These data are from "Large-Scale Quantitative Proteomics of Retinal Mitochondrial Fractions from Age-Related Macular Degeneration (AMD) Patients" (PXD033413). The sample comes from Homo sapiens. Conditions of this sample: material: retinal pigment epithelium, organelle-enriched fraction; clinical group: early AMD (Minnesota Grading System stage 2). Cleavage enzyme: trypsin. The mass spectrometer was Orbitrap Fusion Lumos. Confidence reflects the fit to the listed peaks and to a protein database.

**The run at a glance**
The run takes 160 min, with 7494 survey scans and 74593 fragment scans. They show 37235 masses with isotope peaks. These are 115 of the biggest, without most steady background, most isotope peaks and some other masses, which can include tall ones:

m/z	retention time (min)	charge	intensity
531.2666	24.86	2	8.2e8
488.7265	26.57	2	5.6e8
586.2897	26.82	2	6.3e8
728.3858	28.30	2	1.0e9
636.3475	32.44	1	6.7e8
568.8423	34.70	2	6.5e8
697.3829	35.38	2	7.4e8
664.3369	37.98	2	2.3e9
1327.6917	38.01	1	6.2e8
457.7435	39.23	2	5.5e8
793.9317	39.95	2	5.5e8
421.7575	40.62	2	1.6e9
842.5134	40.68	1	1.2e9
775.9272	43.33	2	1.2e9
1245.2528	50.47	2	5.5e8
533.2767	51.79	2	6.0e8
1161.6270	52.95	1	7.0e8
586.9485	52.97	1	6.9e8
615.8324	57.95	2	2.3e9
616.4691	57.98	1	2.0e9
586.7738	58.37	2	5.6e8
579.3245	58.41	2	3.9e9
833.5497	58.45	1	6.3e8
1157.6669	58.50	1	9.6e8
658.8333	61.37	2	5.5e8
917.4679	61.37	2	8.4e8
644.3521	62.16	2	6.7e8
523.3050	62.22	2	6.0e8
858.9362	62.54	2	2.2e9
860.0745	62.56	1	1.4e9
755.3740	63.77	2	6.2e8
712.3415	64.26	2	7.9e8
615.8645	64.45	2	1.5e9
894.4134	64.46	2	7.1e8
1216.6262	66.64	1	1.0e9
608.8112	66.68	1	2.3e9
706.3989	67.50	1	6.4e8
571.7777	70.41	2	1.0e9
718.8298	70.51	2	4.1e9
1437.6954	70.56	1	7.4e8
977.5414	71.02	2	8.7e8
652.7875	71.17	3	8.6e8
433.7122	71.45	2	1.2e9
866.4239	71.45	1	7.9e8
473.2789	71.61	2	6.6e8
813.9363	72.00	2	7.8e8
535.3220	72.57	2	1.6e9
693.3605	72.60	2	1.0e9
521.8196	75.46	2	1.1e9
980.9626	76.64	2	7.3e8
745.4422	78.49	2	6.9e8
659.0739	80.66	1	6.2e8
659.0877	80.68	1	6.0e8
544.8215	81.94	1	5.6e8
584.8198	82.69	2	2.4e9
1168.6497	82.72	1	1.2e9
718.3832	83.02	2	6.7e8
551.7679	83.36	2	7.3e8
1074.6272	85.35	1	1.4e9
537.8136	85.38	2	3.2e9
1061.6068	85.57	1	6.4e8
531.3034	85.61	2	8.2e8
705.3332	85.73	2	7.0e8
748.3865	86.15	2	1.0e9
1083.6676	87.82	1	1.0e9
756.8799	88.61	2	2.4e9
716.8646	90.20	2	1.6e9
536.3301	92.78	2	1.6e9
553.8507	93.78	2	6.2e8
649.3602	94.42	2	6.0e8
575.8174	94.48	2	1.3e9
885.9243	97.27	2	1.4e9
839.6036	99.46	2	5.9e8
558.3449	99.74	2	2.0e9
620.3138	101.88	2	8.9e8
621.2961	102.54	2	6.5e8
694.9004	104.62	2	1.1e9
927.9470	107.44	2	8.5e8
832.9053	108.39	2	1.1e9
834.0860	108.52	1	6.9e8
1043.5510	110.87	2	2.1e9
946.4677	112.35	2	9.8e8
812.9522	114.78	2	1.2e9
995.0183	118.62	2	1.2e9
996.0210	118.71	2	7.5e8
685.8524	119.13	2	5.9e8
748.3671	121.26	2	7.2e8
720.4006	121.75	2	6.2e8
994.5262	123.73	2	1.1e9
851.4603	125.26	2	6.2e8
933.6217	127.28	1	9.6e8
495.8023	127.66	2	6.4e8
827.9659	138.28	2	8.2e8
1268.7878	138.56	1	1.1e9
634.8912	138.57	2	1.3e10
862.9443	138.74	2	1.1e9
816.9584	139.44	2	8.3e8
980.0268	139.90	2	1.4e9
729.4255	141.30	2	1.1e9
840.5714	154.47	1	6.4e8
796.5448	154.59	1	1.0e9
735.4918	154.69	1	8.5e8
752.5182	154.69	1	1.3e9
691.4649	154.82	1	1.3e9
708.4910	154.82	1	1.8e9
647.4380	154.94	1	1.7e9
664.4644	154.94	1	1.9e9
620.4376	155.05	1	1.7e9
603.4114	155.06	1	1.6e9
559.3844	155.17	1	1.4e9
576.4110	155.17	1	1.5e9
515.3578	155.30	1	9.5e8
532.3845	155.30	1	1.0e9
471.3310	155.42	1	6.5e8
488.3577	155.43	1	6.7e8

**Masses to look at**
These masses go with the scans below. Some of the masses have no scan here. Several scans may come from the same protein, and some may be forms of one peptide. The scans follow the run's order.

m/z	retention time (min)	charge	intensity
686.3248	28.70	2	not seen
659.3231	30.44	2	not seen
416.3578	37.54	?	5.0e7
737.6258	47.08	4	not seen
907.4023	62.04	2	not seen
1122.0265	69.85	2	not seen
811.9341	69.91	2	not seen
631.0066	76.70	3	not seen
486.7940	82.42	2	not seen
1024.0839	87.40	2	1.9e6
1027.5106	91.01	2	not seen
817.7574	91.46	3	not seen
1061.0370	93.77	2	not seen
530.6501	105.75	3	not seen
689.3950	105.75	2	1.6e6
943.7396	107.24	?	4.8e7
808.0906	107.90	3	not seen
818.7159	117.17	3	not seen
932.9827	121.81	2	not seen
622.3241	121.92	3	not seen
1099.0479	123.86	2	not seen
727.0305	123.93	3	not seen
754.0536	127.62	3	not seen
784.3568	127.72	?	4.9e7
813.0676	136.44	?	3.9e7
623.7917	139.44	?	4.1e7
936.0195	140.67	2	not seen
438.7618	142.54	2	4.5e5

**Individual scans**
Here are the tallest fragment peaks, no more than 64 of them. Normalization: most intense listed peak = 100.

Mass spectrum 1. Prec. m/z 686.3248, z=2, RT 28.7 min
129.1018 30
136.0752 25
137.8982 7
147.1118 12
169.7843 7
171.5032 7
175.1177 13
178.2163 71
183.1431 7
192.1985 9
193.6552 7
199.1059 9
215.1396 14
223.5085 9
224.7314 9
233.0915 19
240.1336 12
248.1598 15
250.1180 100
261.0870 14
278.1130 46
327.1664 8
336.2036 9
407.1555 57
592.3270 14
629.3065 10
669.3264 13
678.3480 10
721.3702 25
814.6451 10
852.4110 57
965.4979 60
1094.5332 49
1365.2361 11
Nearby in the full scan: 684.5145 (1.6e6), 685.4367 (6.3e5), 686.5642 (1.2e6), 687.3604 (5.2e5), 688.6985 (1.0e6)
Shortlist:
1. NYELMESEKTK (99%)
From: Erlin-2 (ERLIN2, O94905)
Fragment assignments: 250.12 a2, 965.50 y8, 407.16 b3, 852.41 y7, 1094.53 y9, 278.11 b2, 129.10 y1-H2O, 136.08 imm(Y), 721.37 y6, 248.16 y2, 261.09 b2-NH3, 592.33 y5, 147.11 y1, 629.31 y10++

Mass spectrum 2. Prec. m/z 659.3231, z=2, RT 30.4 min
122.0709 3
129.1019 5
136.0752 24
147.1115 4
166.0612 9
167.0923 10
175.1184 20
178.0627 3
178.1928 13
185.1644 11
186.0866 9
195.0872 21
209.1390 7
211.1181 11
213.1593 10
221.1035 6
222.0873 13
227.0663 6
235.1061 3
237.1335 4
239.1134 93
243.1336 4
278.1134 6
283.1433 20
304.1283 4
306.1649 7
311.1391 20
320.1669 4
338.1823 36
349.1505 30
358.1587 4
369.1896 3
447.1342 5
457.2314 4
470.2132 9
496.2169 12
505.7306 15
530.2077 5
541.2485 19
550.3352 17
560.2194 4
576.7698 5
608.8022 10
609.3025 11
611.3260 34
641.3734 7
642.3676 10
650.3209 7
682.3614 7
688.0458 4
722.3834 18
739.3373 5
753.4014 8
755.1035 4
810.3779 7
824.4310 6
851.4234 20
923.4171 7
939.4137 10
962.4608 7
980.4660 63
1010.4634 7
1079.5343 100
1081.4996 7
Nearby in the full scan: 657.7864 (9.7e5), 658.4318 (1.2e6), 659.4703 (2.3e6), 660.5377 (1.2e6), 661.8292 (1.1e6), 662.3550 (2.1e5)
Shortlist:
1. THVEEGDIVYR (99%)
From: Volume-regulated anion channel subunit LRRC8A (LRRC8A, Q8IWT6)
Fragment assignments: 1079.53 y9, 239.11 b2, 980.47 b9, 338.18 b3, 136.08 imm(Y), 175.12 y1, 851.42 y7, 722.38 y6, 550.34 y4, 609.30 y10++ isotope, 185.16 internal-IV-CO, 211.12 a2, 608.80 y10++, 213.16 internal-IV, 209.14 internal-HV-CO, 962.46 b9-H2O, 650.32 p-H2O++, 221.10 b2-H2O, 358.16 internal-VEE, 237.13 internal-HV, 320.17 b3-H2O

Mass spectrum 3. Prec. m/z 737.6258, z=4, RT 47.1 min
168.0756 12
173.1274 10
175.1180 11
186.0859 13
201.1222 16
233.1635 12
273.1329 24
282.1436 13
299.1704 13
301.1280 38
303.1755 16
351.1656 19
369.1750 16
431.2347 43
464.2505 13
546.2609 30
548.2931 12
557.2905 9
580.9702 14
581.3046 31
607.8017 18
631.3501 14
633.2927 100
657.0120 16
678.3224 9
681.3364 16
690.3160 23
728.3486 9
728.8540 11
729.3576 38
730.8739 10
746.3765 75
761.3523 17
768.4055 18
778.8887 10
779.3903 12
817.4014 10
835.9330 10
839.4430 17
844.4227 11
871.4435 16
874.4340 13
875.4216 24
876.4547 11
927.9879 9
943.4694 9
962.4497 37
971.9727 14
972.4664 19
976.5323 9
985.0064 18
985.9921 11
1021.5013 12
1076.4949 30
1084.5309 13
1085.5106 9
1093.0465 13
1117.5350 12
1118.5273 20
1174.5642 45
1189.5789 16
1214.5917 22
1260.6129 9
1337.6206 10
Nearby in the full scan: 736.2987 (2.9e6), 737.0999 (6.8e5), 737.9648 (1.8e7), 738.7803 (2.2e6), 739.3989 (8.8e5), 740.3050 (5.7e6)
Shortlist: no peptide assigned

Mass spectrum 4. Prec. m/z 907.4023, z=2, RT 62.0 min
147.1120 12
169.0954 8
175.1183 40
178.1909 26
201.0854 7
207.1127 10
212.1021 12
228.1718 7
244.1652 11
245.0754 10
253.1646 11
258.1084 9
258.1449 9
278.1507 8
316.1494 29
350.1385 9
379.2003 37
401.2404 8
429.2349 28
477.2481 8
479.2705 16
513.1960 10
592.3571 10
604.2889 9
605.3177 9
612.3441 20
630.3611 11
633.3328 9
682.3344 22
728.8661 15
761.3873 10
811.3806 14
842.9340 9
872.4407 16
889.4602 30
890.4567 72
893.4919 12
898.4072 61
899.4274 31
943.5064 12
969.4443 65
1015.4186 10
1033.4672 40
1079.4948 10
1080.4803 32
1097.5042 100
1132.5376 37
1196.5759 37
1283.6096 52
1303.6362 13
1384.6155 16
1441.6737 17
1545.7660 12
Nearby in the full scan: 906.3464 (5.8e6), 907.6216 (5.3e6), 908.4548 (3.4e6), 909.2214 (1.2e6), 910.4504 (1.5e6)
Shortlist:
1. GAEDGTSVQASESC[Carbamidomethyl]LFR (99%)
From: NPC intracellular cholesterol transporter 1 (NPC1, O15118)
Fragment assignments: 1097.50 y9, 969.44 y8, 898.41 y7, 1283.61 y11, 175.12 y1, 1196.58 y10, 1080.48 y9-NH3, 682.33 y5, 1441.67 y13, 811.38 y6, 513.20 b6-H2O, 245.08 internal-ED, 1079.49 y9-H2O, 258.11 b3, 201.09 internal-AE

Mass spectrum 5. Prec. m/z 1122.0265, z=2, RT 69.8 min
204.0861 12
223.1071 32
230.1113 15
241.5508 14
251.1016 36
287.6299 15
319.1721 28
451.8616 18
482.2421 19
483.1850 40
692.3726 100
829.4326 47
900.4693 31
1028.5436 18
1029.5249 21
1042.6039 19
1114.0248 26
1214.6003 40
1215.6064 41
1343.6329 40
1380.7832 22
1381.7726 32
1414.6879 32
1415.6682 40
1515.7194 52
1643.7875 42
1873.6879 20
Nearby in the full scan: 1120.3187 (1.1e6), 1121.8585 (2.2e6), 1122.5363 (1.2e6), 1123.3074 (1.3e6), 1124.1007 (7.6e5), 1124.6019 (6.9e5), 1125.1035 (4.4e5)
Shortlist:
1. SYYSVQTAEWQAHPLYGSR (99%)
From: Prenylcysteine oxidase 1-like (PCYOX1L, Q8NBM8)
Fragment assignments: 692.37 y6, 1515.72 y13, 829.43 y7, 1643.79 y14, 1215.61 y10 isotope, 483.19 b4-H2O, 1214.60 y10, 1343.63 y11, 251.10 b2, 223.11 a2, 1414.69 y12, 900.47 y8, 319.17 y3, 482.24 y4, 1028.54 y9, 230.11 internal-QT

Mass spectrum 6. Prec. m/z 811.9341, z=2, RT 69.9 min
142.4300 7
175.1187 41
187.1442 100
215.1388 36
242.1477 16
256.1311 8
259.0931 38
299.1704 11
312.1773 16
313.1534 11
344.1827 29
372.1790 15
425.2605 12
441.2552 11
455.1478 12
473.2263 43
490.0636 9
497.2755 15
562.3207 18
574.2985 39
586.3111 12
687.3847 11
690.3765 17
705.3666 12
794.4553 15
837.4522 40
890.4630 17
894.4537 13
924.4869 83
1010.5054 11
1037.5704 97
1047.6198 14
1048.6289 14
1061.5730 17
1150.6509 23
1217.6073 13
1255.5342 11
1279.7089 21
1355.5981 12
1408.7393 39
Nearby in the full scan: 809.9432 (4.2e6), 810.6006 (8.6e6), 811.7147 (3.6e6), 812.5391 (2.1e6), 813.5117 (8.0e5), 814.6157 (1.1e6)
Shortlist:
1. TIEEIISFQHLHR (99%)
From: Volume-regulated anion channel subunit LRRC8A (LRRC8A, Q8IWT6)
Fragment assignments: 187.14 a2, 1037.57 y8, 924.49 y7, 473.23 b4, 175.12 y1, 837.45 y6, 1408.74 y11, 259.09 internal-EE, 215.14 b2, 344.18 b3, 1150.65 y9, 1279.71 y10, 562.32 y4, 690.38 y5, 312.18 y2, 372.18 internal-IEE, 586.31 b5, 425.26 y3

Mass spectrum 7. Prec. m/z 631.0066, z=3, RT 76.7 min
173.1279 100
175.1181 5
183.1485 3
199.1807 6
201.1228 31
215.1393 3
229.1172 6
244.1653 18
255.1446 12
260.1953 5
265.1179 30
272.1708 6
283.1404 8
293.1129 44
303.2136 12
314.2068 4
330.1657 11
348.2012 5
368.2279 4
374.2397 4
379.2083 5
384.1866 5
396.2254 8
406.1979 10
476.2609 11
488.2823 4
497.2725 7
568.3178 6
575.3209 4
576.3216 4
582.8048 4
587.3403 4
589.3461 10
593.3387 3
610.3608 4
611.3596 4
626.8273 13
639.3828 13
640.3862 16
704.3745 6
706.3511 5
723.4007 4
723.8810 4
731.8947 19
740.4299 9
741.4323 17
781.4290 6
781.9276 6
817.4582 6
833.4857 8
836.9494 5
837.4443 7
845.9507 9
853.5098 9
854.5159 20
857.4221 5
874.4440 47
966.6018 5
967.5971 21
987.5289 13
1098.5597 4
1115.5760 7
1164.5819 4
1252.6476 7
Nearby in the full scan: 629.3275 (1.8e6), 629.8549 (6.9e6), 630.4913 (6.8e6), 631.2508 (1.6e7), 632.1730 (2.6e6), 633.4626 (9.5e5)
Shortlist:
1. TVEVPIHQLPASMNNLK (99%)
From: Transmembrane protein with metallophosphoesterase domain (TMPPE, Q6ZT21)
Fragment assignments: 173.13 a2, 874.44 y8, 201.12 b2, 731.89 y13++, 987.53 y9, 626.83 y11++, 330.17 b3, 476.26 internal-PIHQ, 589.35 internal-PIHQL, 845.95 y15++, 837.44 y15-NH3++, 1252.65 y11, 781.93 y14++ isotope, 229.12 internal-VE, 781.43 y14++, 836.95 y15-H2O++, 348.20 internal-PIH, 857.42 y8-NH3, 706.35 y6, 379.21 internal-IHQ, 260.20 y2, 1098.56 y10-NH3, 488.28 y4, 374.24 y3, 593.34 b11++
Probable second peptide in the scan: YEILTPNAIPK, charge 2, m/z 629.85; its peaks: 244.17 y2, 293.11 b2, 406.20 b3, 639.38 y6, 740.43 y7, 853.51 y8, 966.60 y9

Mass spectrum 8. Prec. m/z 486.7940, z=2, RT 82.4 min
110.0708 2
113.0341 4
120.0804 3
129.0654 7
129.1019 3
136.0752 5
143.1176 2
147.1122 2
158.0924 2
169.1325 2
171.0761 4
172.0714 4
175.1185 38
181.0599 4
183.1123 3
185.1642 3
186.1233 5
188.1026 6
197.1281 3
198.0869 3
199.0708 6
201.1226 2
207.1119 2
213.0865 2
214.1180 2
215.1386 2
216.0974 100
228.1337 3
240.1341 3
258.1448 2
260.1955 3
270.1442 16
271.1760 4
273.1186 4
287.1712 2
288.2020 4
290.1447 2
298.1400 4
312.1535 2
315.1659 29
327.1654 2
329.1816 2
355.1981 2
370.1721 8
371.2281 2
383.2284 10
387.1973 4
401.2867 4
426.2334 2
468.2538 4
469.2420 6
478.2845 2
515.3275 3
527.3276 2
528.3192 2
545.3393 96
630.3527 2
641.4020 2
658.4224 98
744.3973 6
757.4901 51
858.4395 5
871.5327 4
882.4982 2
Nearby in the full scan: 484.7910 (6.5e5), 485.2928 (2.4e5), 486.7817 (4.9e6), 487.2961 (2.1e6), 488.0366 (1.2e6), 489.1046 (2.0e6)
Shortlist:
1. TNVLGSILR (99%)
From: Asparaginyl-tRNA synthetase (NARS2, Q96I59)
Fragment assignments: 216.10 b2, 658.42 y6, 545.34 y5, 757.49 y7, 175.12 y1, 315.17 b3, 188.10 a2, 199.07 b2-NH3, 186.12 internal-NV-CO, 298.14 b3-NH3, 288.20 y2, 401.29 y3, 271.18 y2-NH3, 871.53 y8, 198.09 b2-H2O, 240.13 internal-LGS-H2O, 183.11 internal-SI-H2O, 527.33 y5-H2O, 287.17 a3, 214.12 internal-NV, 258.14 internal-LGS, 201.12 internal-SI, 641.40 y6-NH3, 158.09 y1-NH3, 371.23 internal-LGSI, 478.28 p-NH3++

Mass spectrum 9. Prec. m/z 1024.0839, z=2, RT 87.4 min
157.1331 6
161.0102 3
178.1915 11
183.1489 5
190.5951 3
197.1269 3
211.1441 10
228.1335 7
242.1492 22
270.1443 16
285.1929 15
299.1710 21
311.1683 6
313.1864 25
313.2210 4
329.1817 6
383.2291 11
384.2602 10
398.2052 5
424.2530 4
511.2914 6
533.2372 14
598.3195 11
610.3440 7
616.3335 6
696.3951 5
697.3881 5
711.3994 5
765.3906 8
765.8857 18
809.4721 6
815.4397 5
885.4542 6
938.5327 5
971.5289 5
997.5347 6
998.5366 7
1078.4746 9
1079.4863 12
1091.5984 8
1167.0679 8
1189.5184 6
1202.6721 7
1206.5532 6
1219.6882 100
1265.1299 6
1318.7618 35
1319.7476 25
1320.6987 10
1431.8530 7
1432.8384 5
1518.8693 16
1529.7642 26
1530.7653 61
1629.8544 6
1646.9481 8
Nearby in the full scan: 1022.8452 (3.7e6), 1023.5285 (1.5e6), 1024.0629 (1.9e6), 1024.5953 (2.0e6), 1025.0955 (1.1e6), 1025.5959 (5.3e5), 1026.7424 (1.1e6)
Shortlist:
1. ISSIQSIVPALEIANAHRK (90%)
From: 60 kDa heat shock protein, mitochondrial (HSPD1, P10809)
Fragment assignments: 1219.69 y11, 1318.76 y12, 299.17 internal-IAN, 270.14 b3-H2O, 1518.87 y14, 598.32 b6-H2O, 383.23 b4-H2O, 1646.95 y15, 1202.67 y11-NH3, 610.34 y11++, 1431.85 y13, 329.18 internal-SIQ, 809.47 y7, 511.29 b5-H2O, 616.33 b6, 711.40 b7-H2O, 696.40 y6, 938.53 y8

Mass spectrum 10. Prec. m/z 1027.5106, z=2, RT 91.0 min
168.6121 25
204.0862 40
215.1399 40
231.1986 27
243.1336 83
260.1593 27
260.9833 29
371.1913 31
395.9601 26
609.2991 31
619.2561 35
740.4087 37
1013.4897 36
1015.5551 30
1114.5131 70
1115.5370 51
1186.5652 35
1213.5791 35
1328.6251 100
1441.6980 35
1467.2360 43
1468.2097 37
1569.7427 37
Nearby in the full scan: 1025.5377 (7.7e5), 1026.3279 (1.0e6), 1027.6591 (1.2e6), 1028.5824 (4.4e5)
Shortlist:
1. EIIEQLDVTTSEYEKEK (90%)
From: 60 kDa heat shock protein, mitochondrial (HSPD1, P10809)
Fragment assignments: 1328.63 y11, 243.13 b2, 1114.51 y9, 215.14 a2, 1569.74 y13, 1013.49 y8, 1441.70 y12, 1213.58 y10, 371.19 internal-IEQ

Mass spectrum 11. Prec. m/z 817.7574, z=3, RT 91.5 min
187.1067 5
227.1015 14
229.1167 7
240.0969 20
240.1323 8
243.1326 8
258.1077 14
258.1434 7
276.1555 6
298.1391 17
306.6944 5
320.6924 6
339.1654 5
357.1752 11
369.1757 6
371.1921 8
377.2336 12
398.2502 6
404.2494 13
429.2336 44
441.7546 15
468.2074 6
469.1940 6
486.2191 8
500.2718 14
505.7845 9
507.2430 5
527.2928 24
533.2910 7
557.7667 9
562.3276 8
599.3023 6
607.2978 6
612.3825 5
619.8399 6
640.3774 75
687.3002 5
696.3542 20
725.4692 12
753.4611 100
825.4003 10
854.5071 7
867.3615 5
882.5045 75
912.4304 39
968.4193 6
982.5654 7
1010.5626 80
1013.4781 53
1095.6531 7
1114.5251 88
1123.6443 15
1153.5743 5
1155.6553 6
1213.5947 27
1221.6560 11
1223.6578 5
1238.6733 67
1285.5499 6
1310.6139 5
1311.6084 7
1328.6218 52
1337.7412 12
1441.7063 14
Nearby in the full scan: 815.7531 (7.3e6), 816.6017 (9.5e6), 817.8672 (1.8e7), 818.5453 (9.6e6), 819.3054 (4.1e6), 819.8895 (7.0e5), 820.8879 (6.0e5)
Relative to scan 10, this peptide measures about 397.24 Da heavier. Shared peaks include scan 10's y8, y9, y10, y11 and y12. Shifted by that mass: scan 10's b2 to 640.38 (b5 here).
Shortlist:
1. RIQEIIEQLDVTTSEYEKEK (99%)
From: 60 kDa heat shock protein, mitochondrial (HSPD1, P10809)
Fragment assignments: 753.46 b6, 1114.53 y9, 1010.56 b8, 640.38 b5, 882.50 b7, 1238.67 b10, 1013.48 y8, 1328.62 y11, 429.23 internal-LDVT, 912.43 y7, 1213.59 y10, 527.29 b4, 696.35 y5, 240.10 internal-QE-H2O, 441.75 b7++, 1123.64 b9, 258.11 internal-QE, 1441.71 y12, 404.25 y3, 725.47 a6, 377.23 b6++, 1337.74 b11, 357.18 internal-QLD, 1221.66 b10-NH3, 825.40 y6, 505.78 b8++, 557.77 y9++, 371.19 internal-IQE, 243.13 internal-EI, 486.22 internal-EQLD, 562.33 b9++, 1311.61 y11-H2O isotope, 229.12 internal-LD, 854.51 a7, 258.14 y2-H2O, 533.29 y4, 1095.65 a9, 982.57 a8, 276.16 y2, 320.69 b5++, 398.25 b3, 607.30 y10++, 619.84 b10++, 507.24 y8++, 1310.61 y11-H2O, 612.38 a5

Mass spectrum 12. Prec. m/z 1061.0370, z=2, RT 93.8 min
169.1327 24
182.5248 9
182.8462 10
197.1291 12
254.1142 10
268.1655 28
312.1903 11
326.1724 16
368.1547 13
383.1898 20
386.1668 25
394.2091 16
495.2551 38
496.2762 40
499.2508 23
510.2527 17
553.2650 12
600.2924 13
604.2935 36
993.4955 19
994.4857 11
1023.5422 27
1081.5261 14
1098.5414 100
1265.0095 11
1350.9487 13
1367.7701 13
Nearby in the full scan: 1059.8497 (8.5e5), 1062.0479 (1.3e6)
Shortlist:
1. LDPVAPITSEPPQATPSSNIS (60%)
2. other (40%)
From: Transmembrane protein 143 (TMEM143, Q96AN5), if the peptide is right
Fragment assignments: 1098.54 y11, 496.28 b5, 495.26 internal-PPQAT, 604.29 y6, 268.17 internal-PVA, 1023.54 b10, 386.17 internal-PSSN, 169.13 internal-PV-CO, 499.25 internal-PSSNI, 383.19 internal-DPVA, 394.21 internal-PPQA, 326.17 b3, 197.13 internal-PV, 312.19 internal-PIT

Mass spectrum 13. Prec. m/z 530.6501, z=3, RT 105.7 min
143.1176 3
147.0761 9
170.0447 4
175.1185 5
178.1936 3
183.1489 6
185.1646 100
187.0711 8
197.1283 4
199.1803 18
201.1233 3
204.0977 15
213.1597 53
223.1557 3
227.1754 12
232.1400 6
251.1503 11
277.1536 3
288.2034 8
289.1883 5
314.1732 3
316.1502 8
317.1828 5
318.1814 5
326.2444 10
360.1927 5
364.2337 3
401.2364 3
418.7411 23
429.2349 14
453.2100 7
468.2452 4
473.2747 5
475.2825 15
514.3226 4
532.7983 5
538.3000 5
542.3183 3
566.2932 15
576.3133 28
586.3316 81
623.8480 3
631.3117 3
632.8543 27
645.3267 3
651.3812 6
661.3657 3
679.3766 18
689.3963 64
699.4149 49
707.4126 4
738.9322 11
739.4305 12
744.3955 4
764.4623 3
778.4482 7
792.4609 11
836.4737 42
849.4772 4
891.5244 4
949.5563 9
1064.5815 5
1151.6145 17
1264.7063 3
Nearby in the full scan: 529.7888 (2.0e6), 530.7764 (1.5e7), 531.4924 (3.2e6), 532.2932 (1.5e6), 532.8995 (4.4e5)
Shortlist:
1. IVLLSDIHLGPTVGR (99%)
From: Transmembrane protein with metallophosphoesterase domain (TMPPE, Q6ZT21)
Fragment assignments: 185.16 a2, 586.33 y6, 689.40 y13++, 213.16 b2, 699.41 y7, 836.47 y8, 576.31 y11++, 632.85 y12++, 418.74 y8++, 199.18 internal-LL-CO, 1151.61 y11, 475.28 y9++, 429.23 internal-LLSD, 739.43 y14++ isotope, 227.18 internal-LL, 738.93 y14++, 251.15 internal-IH, 326.24 b3, 949.56 y9, 316.15 internal-LSD, 453.21 internal-SDIH, 232.14 y2, 532.80 y10++, 1064.58 y10, 175.12 y1, 891.52 b8, 364.23 internal-IHL, 223.16 internal-IH-CO, 1264.71 y12, 623.85 y12-H2O++, 201.12 internal-LS
Probable second peptide in the scan: VGDPVYLLGQ, charge 2, m/z 530.79; its peaks: 147.08 y1, 204.10 y2, 317.18 y3, 468.25 b5, 631.31 b6, 744.40 b7

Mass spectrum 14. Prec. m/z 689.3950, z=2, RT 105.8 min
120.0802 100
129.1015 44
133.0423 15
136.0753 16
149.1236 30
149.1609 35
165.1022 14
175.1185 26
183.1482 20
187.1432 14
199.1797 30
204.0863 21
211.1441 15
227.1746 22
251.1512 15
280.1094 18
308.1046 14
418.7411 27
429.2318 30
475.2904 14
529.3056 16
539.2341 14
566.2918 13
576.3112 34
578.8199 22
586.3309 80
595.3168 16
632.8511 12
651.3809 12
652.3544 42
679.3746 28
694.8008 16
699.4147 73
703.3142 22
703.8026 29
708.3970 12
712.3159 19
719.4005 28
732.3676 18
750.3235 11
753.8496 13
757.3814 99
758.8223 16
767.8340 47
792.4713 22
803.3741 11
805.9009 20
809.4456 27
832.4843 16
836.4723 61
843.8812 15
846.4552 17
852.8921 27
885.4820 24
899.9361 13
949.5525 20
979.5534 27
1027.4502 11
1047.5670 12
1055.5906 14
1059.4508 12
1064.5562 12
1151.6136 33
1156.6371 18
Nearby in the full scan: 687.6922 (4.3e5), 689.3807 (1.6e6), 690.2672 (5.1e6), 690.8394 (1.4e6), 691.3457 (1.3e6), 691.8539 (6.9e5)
Relative to scan 13, this peptide measures about 212.15 Da lighter. Recurring here: scan 13's y6, y7, y8, y8++, y9, y11, y11++ and y12++. Shifted by that mass: scan 13's b8 to 679.37 (b6 here).
Shortlist:
1. LLSDIHLGPTVGR (99%)
From: Transmembrane protein with metallophosphoesterase domain (TMPPE, Q6ZT21)
Fragment assignments: 586.33 y6, 699.41 y7, 836.47 y8, 576.31 y11++, 1151.61 y11, 429.23 b4, 199.18 a2, 679.37 b6, 418.74 y8++, 175.12 y1, 227.17 b2, 792.47 b7, 949.55 y9, 529.31 y5, 632.85 y12++, 1047.57 b10, 651.38 a6

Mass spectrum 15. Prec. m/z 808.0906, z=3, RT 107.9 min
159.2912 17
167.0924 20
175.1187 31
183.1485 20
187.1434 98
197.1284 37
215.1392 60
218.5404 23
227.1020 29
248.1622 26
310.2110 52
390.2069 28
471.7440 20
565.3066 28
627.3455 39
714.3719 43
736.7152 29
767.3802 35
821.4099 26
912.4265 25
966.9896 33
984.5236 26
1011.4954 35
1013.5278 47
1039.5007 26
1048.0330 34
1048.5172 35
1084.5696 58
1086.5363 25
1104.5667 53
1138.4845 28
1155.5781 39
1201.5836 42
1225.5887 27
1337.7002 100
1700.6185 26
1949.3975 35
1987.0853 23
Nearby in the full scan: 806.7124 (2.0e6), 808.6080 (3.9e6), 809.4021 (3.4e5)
Shortlist:
1. LTLYDIAH[Carbamidomethyl]TPGVAADLSHIETK (65%)
2. LTLYD[Carbamidomethyl]IAHTPGVAADLSHIETK (5%)
3. other (30%)
From: Malate dehydrogenase, mitochondrial (MDH2, P40926), if the peptide is right
Fragment assignments, taking the likeliest candidate: 1337.70 y13, 187.14 a2, 215.14 b2, 1084.57 y10, 1104.57 y20++, 310.21 b3-H2O, 1013.53 y9, 714.37 y6, 627.35 y5, 197.13 b2-H2O, 1048.03 y19++, 966.99 b18++, 736.72 y20+++, 984.52 b8, 248.16 y2, 1039.50 y19-NH3++, 471.74 y8++

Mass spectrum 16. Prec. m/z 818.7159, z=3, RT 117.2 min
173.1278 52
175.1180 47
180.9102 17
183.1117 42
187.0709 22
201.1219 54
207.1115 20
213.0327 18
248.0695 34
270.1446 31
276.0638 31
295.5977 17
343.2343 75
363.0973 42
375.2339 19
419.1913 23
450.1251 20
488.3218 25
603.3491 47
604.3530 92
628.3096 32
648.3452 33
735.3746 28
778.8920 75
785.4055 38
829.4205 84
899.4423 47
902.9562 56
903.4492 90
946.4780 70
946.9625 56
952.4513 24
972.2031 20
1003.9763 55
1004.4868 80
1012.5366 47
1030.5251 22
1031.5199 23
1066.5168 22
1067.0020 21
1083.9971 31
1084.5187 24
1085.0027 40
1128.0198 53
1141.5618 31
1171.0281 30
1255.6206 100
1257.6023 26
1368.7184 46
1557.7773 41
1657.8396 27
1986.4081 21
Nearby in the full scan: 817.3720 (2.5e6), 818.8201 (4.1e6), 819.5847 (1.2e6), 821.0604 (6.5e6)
Shortlist:
1. LSSC[Carbamidomethyl]DSFTSTINELNHC[Carbamidomethyl]LSLR (99%)
From: Bifunctional glutamate/proline--tRNA ligase (EPRS1, P07814)
Fragment assignments: 1255.62 y10, 829.42 y14++, 1004.49 y17++ isotope, 778.89 y13++, 946.48 y16++, 902.96 y15++, 1003.98 y17++, 201.12 b2, 173.13 a2, 1012.54 y8, 175.12 y1, 899.44 y7, 1368.72 y11, 183.11 b2-H2O, 363.10 internal-SC[Carbamidomethyl]D, 785.41 y6, 248.07 internal-SC[Carbamidomethyl], 648.35 y5, 628.31 y10++, 270.14 b3-H2O, 1084.00 y18++, 276.06 internal-C[Carbamidomethyl]D, 1141.56 y9, 1171.03 y20++, 735.37 y12++, 1657.84 y14, 488.32 y4, 450.13 internal-SSC[Carbamidomethyl]D, 375.23 y3

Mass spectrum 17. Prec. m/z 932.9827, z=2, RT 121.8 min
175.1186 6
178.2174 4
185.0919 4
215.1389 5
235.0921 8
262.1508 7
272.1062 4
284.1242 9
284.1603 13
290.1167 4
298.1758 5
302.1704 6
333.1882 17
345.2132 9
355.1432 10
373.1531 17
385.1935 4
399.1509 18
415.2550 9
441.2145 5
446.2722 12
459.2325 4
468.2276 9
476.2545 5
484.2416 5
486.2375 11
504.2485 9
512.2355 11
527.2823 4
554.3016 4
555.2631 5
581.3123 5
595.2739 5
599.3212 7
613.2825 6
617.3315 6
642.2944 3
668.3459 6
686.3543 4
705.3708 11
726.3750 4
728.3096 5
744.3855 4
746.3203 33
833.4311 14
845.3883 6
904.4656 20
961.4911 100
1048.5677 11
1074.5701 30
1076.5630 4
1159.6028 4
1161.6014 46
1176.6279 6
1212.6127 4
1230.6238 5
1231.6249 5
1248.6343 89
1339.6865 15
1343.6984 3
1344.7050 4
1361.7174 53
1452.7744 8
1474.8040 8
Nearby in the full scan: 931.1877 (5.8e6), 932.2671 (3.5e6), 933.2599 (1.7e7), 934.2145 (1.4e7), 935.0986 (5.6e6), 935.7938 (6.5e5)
Shortlist:
1. GMTTLLSSLGAQC[Carbamidomethyl]VIASR (99%)
From: 2,4-dienoyl-CoA reductase [(3E)-enoyl-CoA-producing], mitochondrial (DECR1, Q16698)
Fragment assignments: 1248.63 y12, 1361.72 y13, 1161.60 y11, 1074.57 y10, 333.19 y3, 373.15 b4-H2O, 833.43 y7, 446.27 y4, 486.24 b5-H2O, 705.37 y6, 504.25 b5, 415.26 internal-TLLS, 1474.80 y14, 599.32 b6-H2O, 262.15 y2, 617.33 b6, 175.12 y1, 1231.62 y12-H2O isotope, 1230.62 y12-H2O, 215.14 internal-TL, 476.25 a5, 686.35 b7-H2O, 272.11 b3-H2O, 290.12 b3, 1344.71 y13-NH3, 1343.70 y13-H2O

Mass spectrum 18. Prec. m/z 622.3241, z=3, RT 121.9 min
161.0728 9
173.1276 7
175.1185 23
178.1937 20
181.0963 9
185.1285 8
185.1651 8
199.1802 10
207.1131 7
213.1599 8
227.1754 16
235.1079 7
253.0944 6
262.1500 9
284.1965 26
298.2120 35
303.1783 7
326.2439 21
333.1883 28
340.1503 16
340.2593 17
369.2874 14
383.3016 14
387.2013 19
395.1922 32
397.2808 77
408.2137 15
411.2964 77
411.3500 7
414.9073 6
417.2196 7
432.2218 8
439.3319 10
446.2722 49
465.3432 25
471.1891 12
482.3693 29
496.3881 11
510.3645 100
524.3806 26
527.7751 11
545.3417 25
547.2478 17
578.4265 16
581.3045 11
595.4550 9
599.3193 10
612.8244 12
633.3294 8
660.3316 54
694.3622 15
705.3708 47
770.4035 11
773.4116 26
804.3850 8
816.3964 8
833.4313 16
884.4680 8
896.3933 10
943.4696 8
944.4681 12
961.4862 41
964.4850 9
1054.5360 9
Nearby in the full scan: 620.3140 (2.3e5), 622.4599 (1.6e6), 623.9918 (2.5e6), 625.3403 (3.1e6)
Same neutral mass as scan 17, at another charge and at about the same time. The peaks in common include scan 17's y1, y2, y3, y4, y6 and y7.
Shortlist:
1. GMTTLLSSLGAQC[Carbamidomethyl]VIASR (99%)
From: 2,4-dienoyl-CoA reductase [(3E)-enoyl-CoA-producing], mitochondrial (DECR1, Q16698)
Fragment assignments: 446.27 y4, 705.37 y6, 333.19 y3, 284.20 internal-VIA, 545.34 y5, 175.12 y1, 833.43 y7, 408.21 y7-H2O++, 944.47 y9-NH3, 581.30 y11++, 599.32 b6-H2O, 262.15 y2, 161.07 a2, 943.47 y9-H2O, 816.40 y7-NH3, 417.22 y7++

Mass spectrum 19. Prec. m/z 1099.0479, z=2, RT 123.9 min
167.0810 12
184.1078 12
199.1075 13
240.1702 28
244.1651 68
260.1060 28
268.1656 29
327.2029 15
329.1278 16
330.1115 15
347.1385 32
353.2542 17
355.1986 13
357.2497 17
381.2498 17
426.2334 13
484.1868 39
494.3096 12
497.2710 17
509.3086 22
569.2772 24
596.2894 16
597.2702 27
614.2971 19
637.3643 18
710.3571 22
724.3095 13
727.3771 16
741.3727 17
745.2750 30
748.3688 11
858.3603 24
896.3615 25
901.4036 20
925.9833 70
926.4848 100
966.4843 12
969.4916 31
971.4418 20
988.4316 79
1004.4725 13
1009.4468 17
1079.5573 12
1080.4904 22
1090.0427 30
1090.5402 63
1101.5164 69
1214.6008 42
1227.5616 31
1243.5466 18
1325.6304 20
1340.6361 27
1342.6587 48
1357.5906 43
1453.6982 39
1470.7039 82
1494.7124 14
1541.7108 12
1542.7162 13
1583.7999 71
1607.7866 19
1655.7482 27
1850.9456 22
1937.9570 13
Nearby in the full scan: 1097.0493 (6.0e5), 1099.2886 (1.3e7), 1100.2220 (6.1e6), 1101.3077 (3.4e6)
Shortlist:
1. QMSPGIIQQLLSC[Carbamidomethyl]SC[Carbamidomethyl]HLPK (99%)
From: Zinc transporter ZIP12 (SLC39A12, Q504Y0)
Fragment assignments: 926.48 y16++ isotope, 1470.70 y12, 988.43 y8, 1583.80 y13, 925.98 y16++, 1101.52 y9, 244.17 y2, 1090.54 p-NH3++, 1342.66 y11, 1214.60 y10, 1453.70 y12-NH3, 484.19 b5-NH3, 347.14 b3, 969.49 y17++, 1090.04 p-H2O++, 268.17 internal-PGI, 260.11 b2, 597.27 b6-NH3, 1850.95 y16, 509.31 internal-PGIIQ, 710.36 b7-NH3, 1325.63 y11-NH3, 901.40 y7, 614.30 b6, 637.36 internal-PGIIQQ, 357.25 y3, 741.37 y6, 381.25 internal-PGII, 596.29 b6-H2O, 329.13 b3-H2O, 727.38 b7, 330.11 b3-NH3, 355.20 internal-SPGI, 1079.56 b10-NH3, 494.31 y4

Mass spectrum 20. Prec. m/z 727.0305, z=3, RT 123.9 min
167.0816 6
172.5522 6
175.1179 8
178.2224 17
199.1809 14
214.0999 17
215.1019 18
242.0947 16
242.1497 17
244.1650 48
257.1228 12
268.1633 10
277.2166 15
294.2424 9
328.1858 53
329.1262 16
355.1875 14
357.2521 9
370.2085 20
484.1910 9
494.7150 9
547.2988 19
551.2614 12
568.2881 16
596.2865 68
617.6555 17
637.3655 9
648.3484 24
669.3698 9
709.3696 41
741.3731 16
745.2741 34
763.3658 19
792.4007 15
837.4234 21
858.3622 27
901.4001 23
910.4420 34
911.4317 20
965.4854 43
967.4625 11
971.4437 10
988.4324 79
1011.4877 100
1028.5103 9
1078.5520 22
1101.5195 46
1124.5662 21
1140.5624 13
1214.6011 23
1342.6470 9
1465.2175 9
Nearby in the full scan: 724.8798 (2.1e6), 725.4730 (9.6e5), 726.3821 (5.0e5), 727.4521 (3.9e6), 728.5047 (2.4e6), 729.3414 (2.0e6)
Compared with scan 19, this peptide measures about 18.01 Da lighter. Recurring here: that scan's y2, y3, y6, y7, y8, y9, y10 and y11. Shifted by that mass: that scan's b3 to 329.13, b6 to 596.29, b7 to 709.37.
Shortlist:
1. QMS[Dehydrated]PGIIQQLLSC[Carbamidomethyl]SC[Carbamidomethyl]HLPK (75%)
2. other (25%)
From: Zinc transporter ZIP12 (SLC39A12, Q504Y0), if the peptide is right
Fragment assignments: 988.43 y8, 596.29 b6, 244.17 y2, 1101.52 y9, 965.49 b9, 709.37 b7, 901.40 y7, 1214.60 y10, 1078.55 b10, 837.42 b8, 370.21 internal-IQQ, 242.15 internal-IQ, 617.66 y16+++, 568.29 a6, 329.13 b3, 741.37 y6, 242.09 b2-H2O, 792.40 y13++, 257.12 internal-QQ, 551.26 y9++, 268.16 internal-PGI, 1342.65 y11, 357.25 y3, 494.72 y8++, 637.37 internal-PGIIQQ, 167.08 internal-S[Dehydrated]P

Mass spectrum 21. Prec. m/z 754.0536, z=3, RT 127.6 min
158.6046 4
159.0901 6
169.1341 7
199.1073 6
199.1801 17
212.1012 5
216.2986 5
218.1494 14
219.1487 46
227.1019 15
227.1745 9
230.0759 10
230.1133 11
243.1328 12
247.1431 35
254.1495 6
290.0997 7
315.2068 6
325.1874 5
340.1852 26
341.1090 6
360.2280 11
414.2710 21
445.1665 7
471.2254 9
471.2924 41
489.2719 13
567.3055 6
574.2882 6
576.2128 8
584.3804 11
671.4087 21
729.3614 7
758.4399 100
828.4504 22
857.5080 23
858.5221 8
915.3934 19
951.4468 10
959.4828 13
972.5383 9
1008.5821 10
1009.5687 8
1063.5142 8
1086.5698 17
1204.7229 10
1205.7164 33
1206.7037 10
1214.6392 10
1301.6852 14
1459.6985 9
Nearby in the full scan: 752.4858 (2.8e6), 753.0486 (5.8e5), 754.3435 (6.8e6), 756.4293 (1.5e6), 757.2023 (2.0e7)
Shortlist:
1. FVLEPELMSGANDVSSLGPVAK (99%)
From: UDP-glucose:glycoprotein glucosyltransferase 2 (UGGT2, Q9NYU1)
Fragment assignments: 758.44 y8, 219.15 a2, 471.29 y5, 247.14 b2, 340.19 internal-LEP, 857.51 y9, 828.45 b7, 671.41 y7, 414.27 y4, 1086.57 y11, 227.10 internal-EP, 218.15 y2, 959.48 b8, 489.27 b4, 243.13 internal-LE, 360.23 b3, 584.38 y6, 1214.64 y13, 230.08 internal-ND, 972.54 y10, 471.23 internal-PELM, 254.15 internal-GPV, 199.11 internal-EP-CO, 325.19 internal-GPVA

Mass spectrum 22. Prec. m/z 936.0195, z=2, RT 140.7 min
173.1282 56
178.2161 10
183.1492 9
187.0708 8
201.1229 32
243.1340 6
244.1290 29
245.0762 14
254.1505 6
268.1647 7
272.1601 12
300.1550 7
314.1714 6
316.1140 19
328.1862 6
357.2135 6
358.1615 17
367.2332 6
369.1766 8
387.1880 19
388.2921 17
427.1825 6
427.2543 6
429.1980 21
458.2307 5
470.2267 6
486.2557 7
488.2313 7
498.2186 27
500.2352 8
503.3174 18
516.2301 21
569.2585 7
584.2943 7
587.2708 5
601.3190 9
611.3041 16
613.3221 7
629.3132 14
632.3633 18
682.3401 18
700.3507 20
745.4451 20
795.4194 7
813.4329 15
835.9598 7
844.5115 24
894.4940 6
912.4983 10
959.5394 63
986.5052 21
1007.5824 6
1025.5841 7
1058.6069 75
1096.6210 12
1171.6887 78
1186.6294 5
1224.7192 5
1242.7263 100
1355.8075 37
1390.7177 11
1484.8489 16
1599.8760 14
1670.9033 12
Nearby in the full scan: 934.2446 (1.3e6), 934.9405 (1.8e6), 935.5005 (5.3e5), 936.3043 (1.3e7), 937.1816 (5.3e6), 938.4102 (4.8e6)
Shortlist:
1. SLADELALVDVLEDKLK (99%)
From: L-lactate dehydrogenase B chain (LDHB, P07195)
Fragment assignments: 1242.73 y11, 1171.69 y10, 1058.61 y9, 959.54 y8, 173.13 a2, 1355.81 y12, 201.12 b2, 244.13 internal-DK, 498.22 b5-H2O, 844.51 y7, 429.20 internal-LADE, 516.23 b5, 700.35 b7, 745.45 y6, 387.19 b4, 316.11 internal-ADE, 682.34 b7-H2O, 632.36 y5, 503.32 y4, 358.16 internal-DEL, 388.29 y3, 1484.85 y13, 611.30 b6-H2O, 813.43 b8, 1599.88 y14, 629.31 b6, 245.08 internal-DE, 272.16 b3, 1670.90 y15, 912.50 b9, 601.32 a6, 187.07 internal-AD, 369.18 b4-H2O, 795.42 b8-H2O, 488.23 a5, 835.96 y15++, 300.16 internal-LAD, 486.26 internal-LEDK, 254.15 b3-H2O, 427.25 internal-ELAL, 314.17 internal-ELA, 357.21 internal-DKL, 894.49 b9-H2O, 243.13 internal-EL, 328.19 internal-LVD, 1224.72 y11-H2O

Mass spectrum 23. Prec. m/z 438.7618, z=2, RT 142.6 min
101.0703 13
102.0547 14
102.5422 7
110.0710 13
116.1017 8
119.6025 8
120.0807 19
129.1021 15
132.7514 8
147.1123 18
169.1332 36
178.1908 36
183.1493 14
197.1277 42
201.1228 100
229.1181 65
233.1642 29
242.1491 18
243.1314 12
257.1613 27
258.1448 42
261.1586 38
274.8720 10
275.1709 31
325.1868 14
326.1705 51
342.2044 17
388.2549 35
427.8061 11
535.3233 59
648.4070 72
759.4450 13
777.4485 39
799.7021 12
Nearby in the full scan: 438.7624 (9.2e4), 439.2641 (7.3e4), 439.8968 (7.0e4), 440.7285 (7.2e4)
Shortlist:
1. VEIFLQK (99%)
From: Zinc transporter ZIP12 (SLC39A12, Q504Y0)
Fragment assignments: 201.12 a2, 648.41 y5, 229.12 b2, 535.32 y4, 258.14 y2-NH3, 777.45 y6, 261.16 internal-IF, 388.25 y3, 275.17 y2, 233.16 internal-IF-CO, 257.16 y2-H2O, 120.08 imm(F), 242.15 internal-LQ, 147.11 y1, 342.20 b3, 129.10 y1-H2O, 102.05 imm(E), 101.07 imm(Q), 759.45 y6-H2O, 243.13 internal-EI

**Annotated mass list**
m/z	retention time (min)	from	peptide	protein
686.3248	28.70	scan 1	NYELMESEKTK	ERLIN2
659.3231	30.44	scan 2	THVEEGDIVYR	LRRC8A
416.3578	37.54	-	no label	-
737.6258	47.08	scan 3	no label	-
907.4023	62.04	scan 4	GAEDGTSVQASESC[Carbamidomethyl]LFR	NPC1
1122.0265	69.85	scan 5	SYYSVQTAEWQAHPLYGSR	PCYOX1L
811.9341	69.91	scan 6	TIEEIISFQHLHR	LRRC8A
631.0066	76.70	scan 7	TVEVPIHQLPASMNNLK	TMPPE
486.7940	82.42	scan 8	TNVLGSILR	NARS2
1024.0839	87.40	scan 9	ISSIQSIVPALEIANAHRK	HSPD1
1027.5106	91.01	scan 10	EIIEQLDVTTSEYEKEK	HSPD1
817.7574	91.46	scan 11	RIQEIIEQLDVTTSEYEKEK	HSPD1
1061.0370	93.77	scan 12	LDPVAPITSEPPQATPSSNIS (uncertain)	TMEM143, if the peptide is right
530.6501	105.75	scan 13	IVLLSDIHLGPTVGR	TMPPE
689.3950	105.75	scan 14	LLSDIHLGPTVGR	TMPPE
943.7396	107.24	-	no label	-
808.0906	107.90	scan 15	LTLYDIAH[Carbamidomethyl]TPGVAADLSHIETK (uncertain)	MDH2, if the peptide is right
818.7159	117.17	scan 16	LSSC[Carbamidomethyl]DSFTSTINELNHC[Carbamidomethyl]LSLR	EPRS1
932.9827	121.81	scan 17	GMTTLLSSLGAQC[Carbamidomethyl]VIASR	DECR1
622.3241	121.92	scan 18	GMTTLLSSLGAQC[Carbamidomethyl]VIASR	DECR1
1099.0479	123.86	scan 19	QMSPGIIQQLLSC[Carbamidomethyl]SC[Carbamidomethyl]HLPK	SLC39A12
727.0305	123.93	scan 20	QMS[Dehydrated]PGIIQQLLSC[Carbamidomethyl]SC[Carbamidomethyl]HLPK (uncertain)	SLC39A12, if the peptide is right
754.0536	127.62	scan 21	FVLEPELMSGANDVSSLGPVAK	UGGT2
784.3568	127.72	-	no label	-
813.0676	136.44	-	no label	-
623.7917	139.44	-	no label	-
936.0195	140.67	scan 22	SLADELALVDVLEDKLK	LDHB
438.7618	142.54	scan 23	VEIFLQK	SLC39A12

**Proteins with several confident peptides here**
- Scans 2 and 6: 2 peptides of Volume-regulated anion channel subunit LRRC8A (LRRC8A, Q8IWT6). These scans cover residues 252-262 and 628-640 of its 810 residues.
- Scans 7, 13 and 14: 3 peptides of Transmembrane protein with metallophosphoesterase domain (TMPPE, Q6ZT21). These scans cover residues 192-223 of its 453 residues.
- Scans 9, 10 and 11: 3 peptides of 60 kDa heat shock protein, mitochondrial (HSPD1, P10809). These scans cover residues 251-269 and 370-389 of its 573 residues.
- Scans 19 and 23: 2 peptides of Zinc transporter ZIP12 (SLC39A12, Q504Y0). These scans cover residues 317-323 and 335-353 of its 691 residues. Scan 20 may belong here too.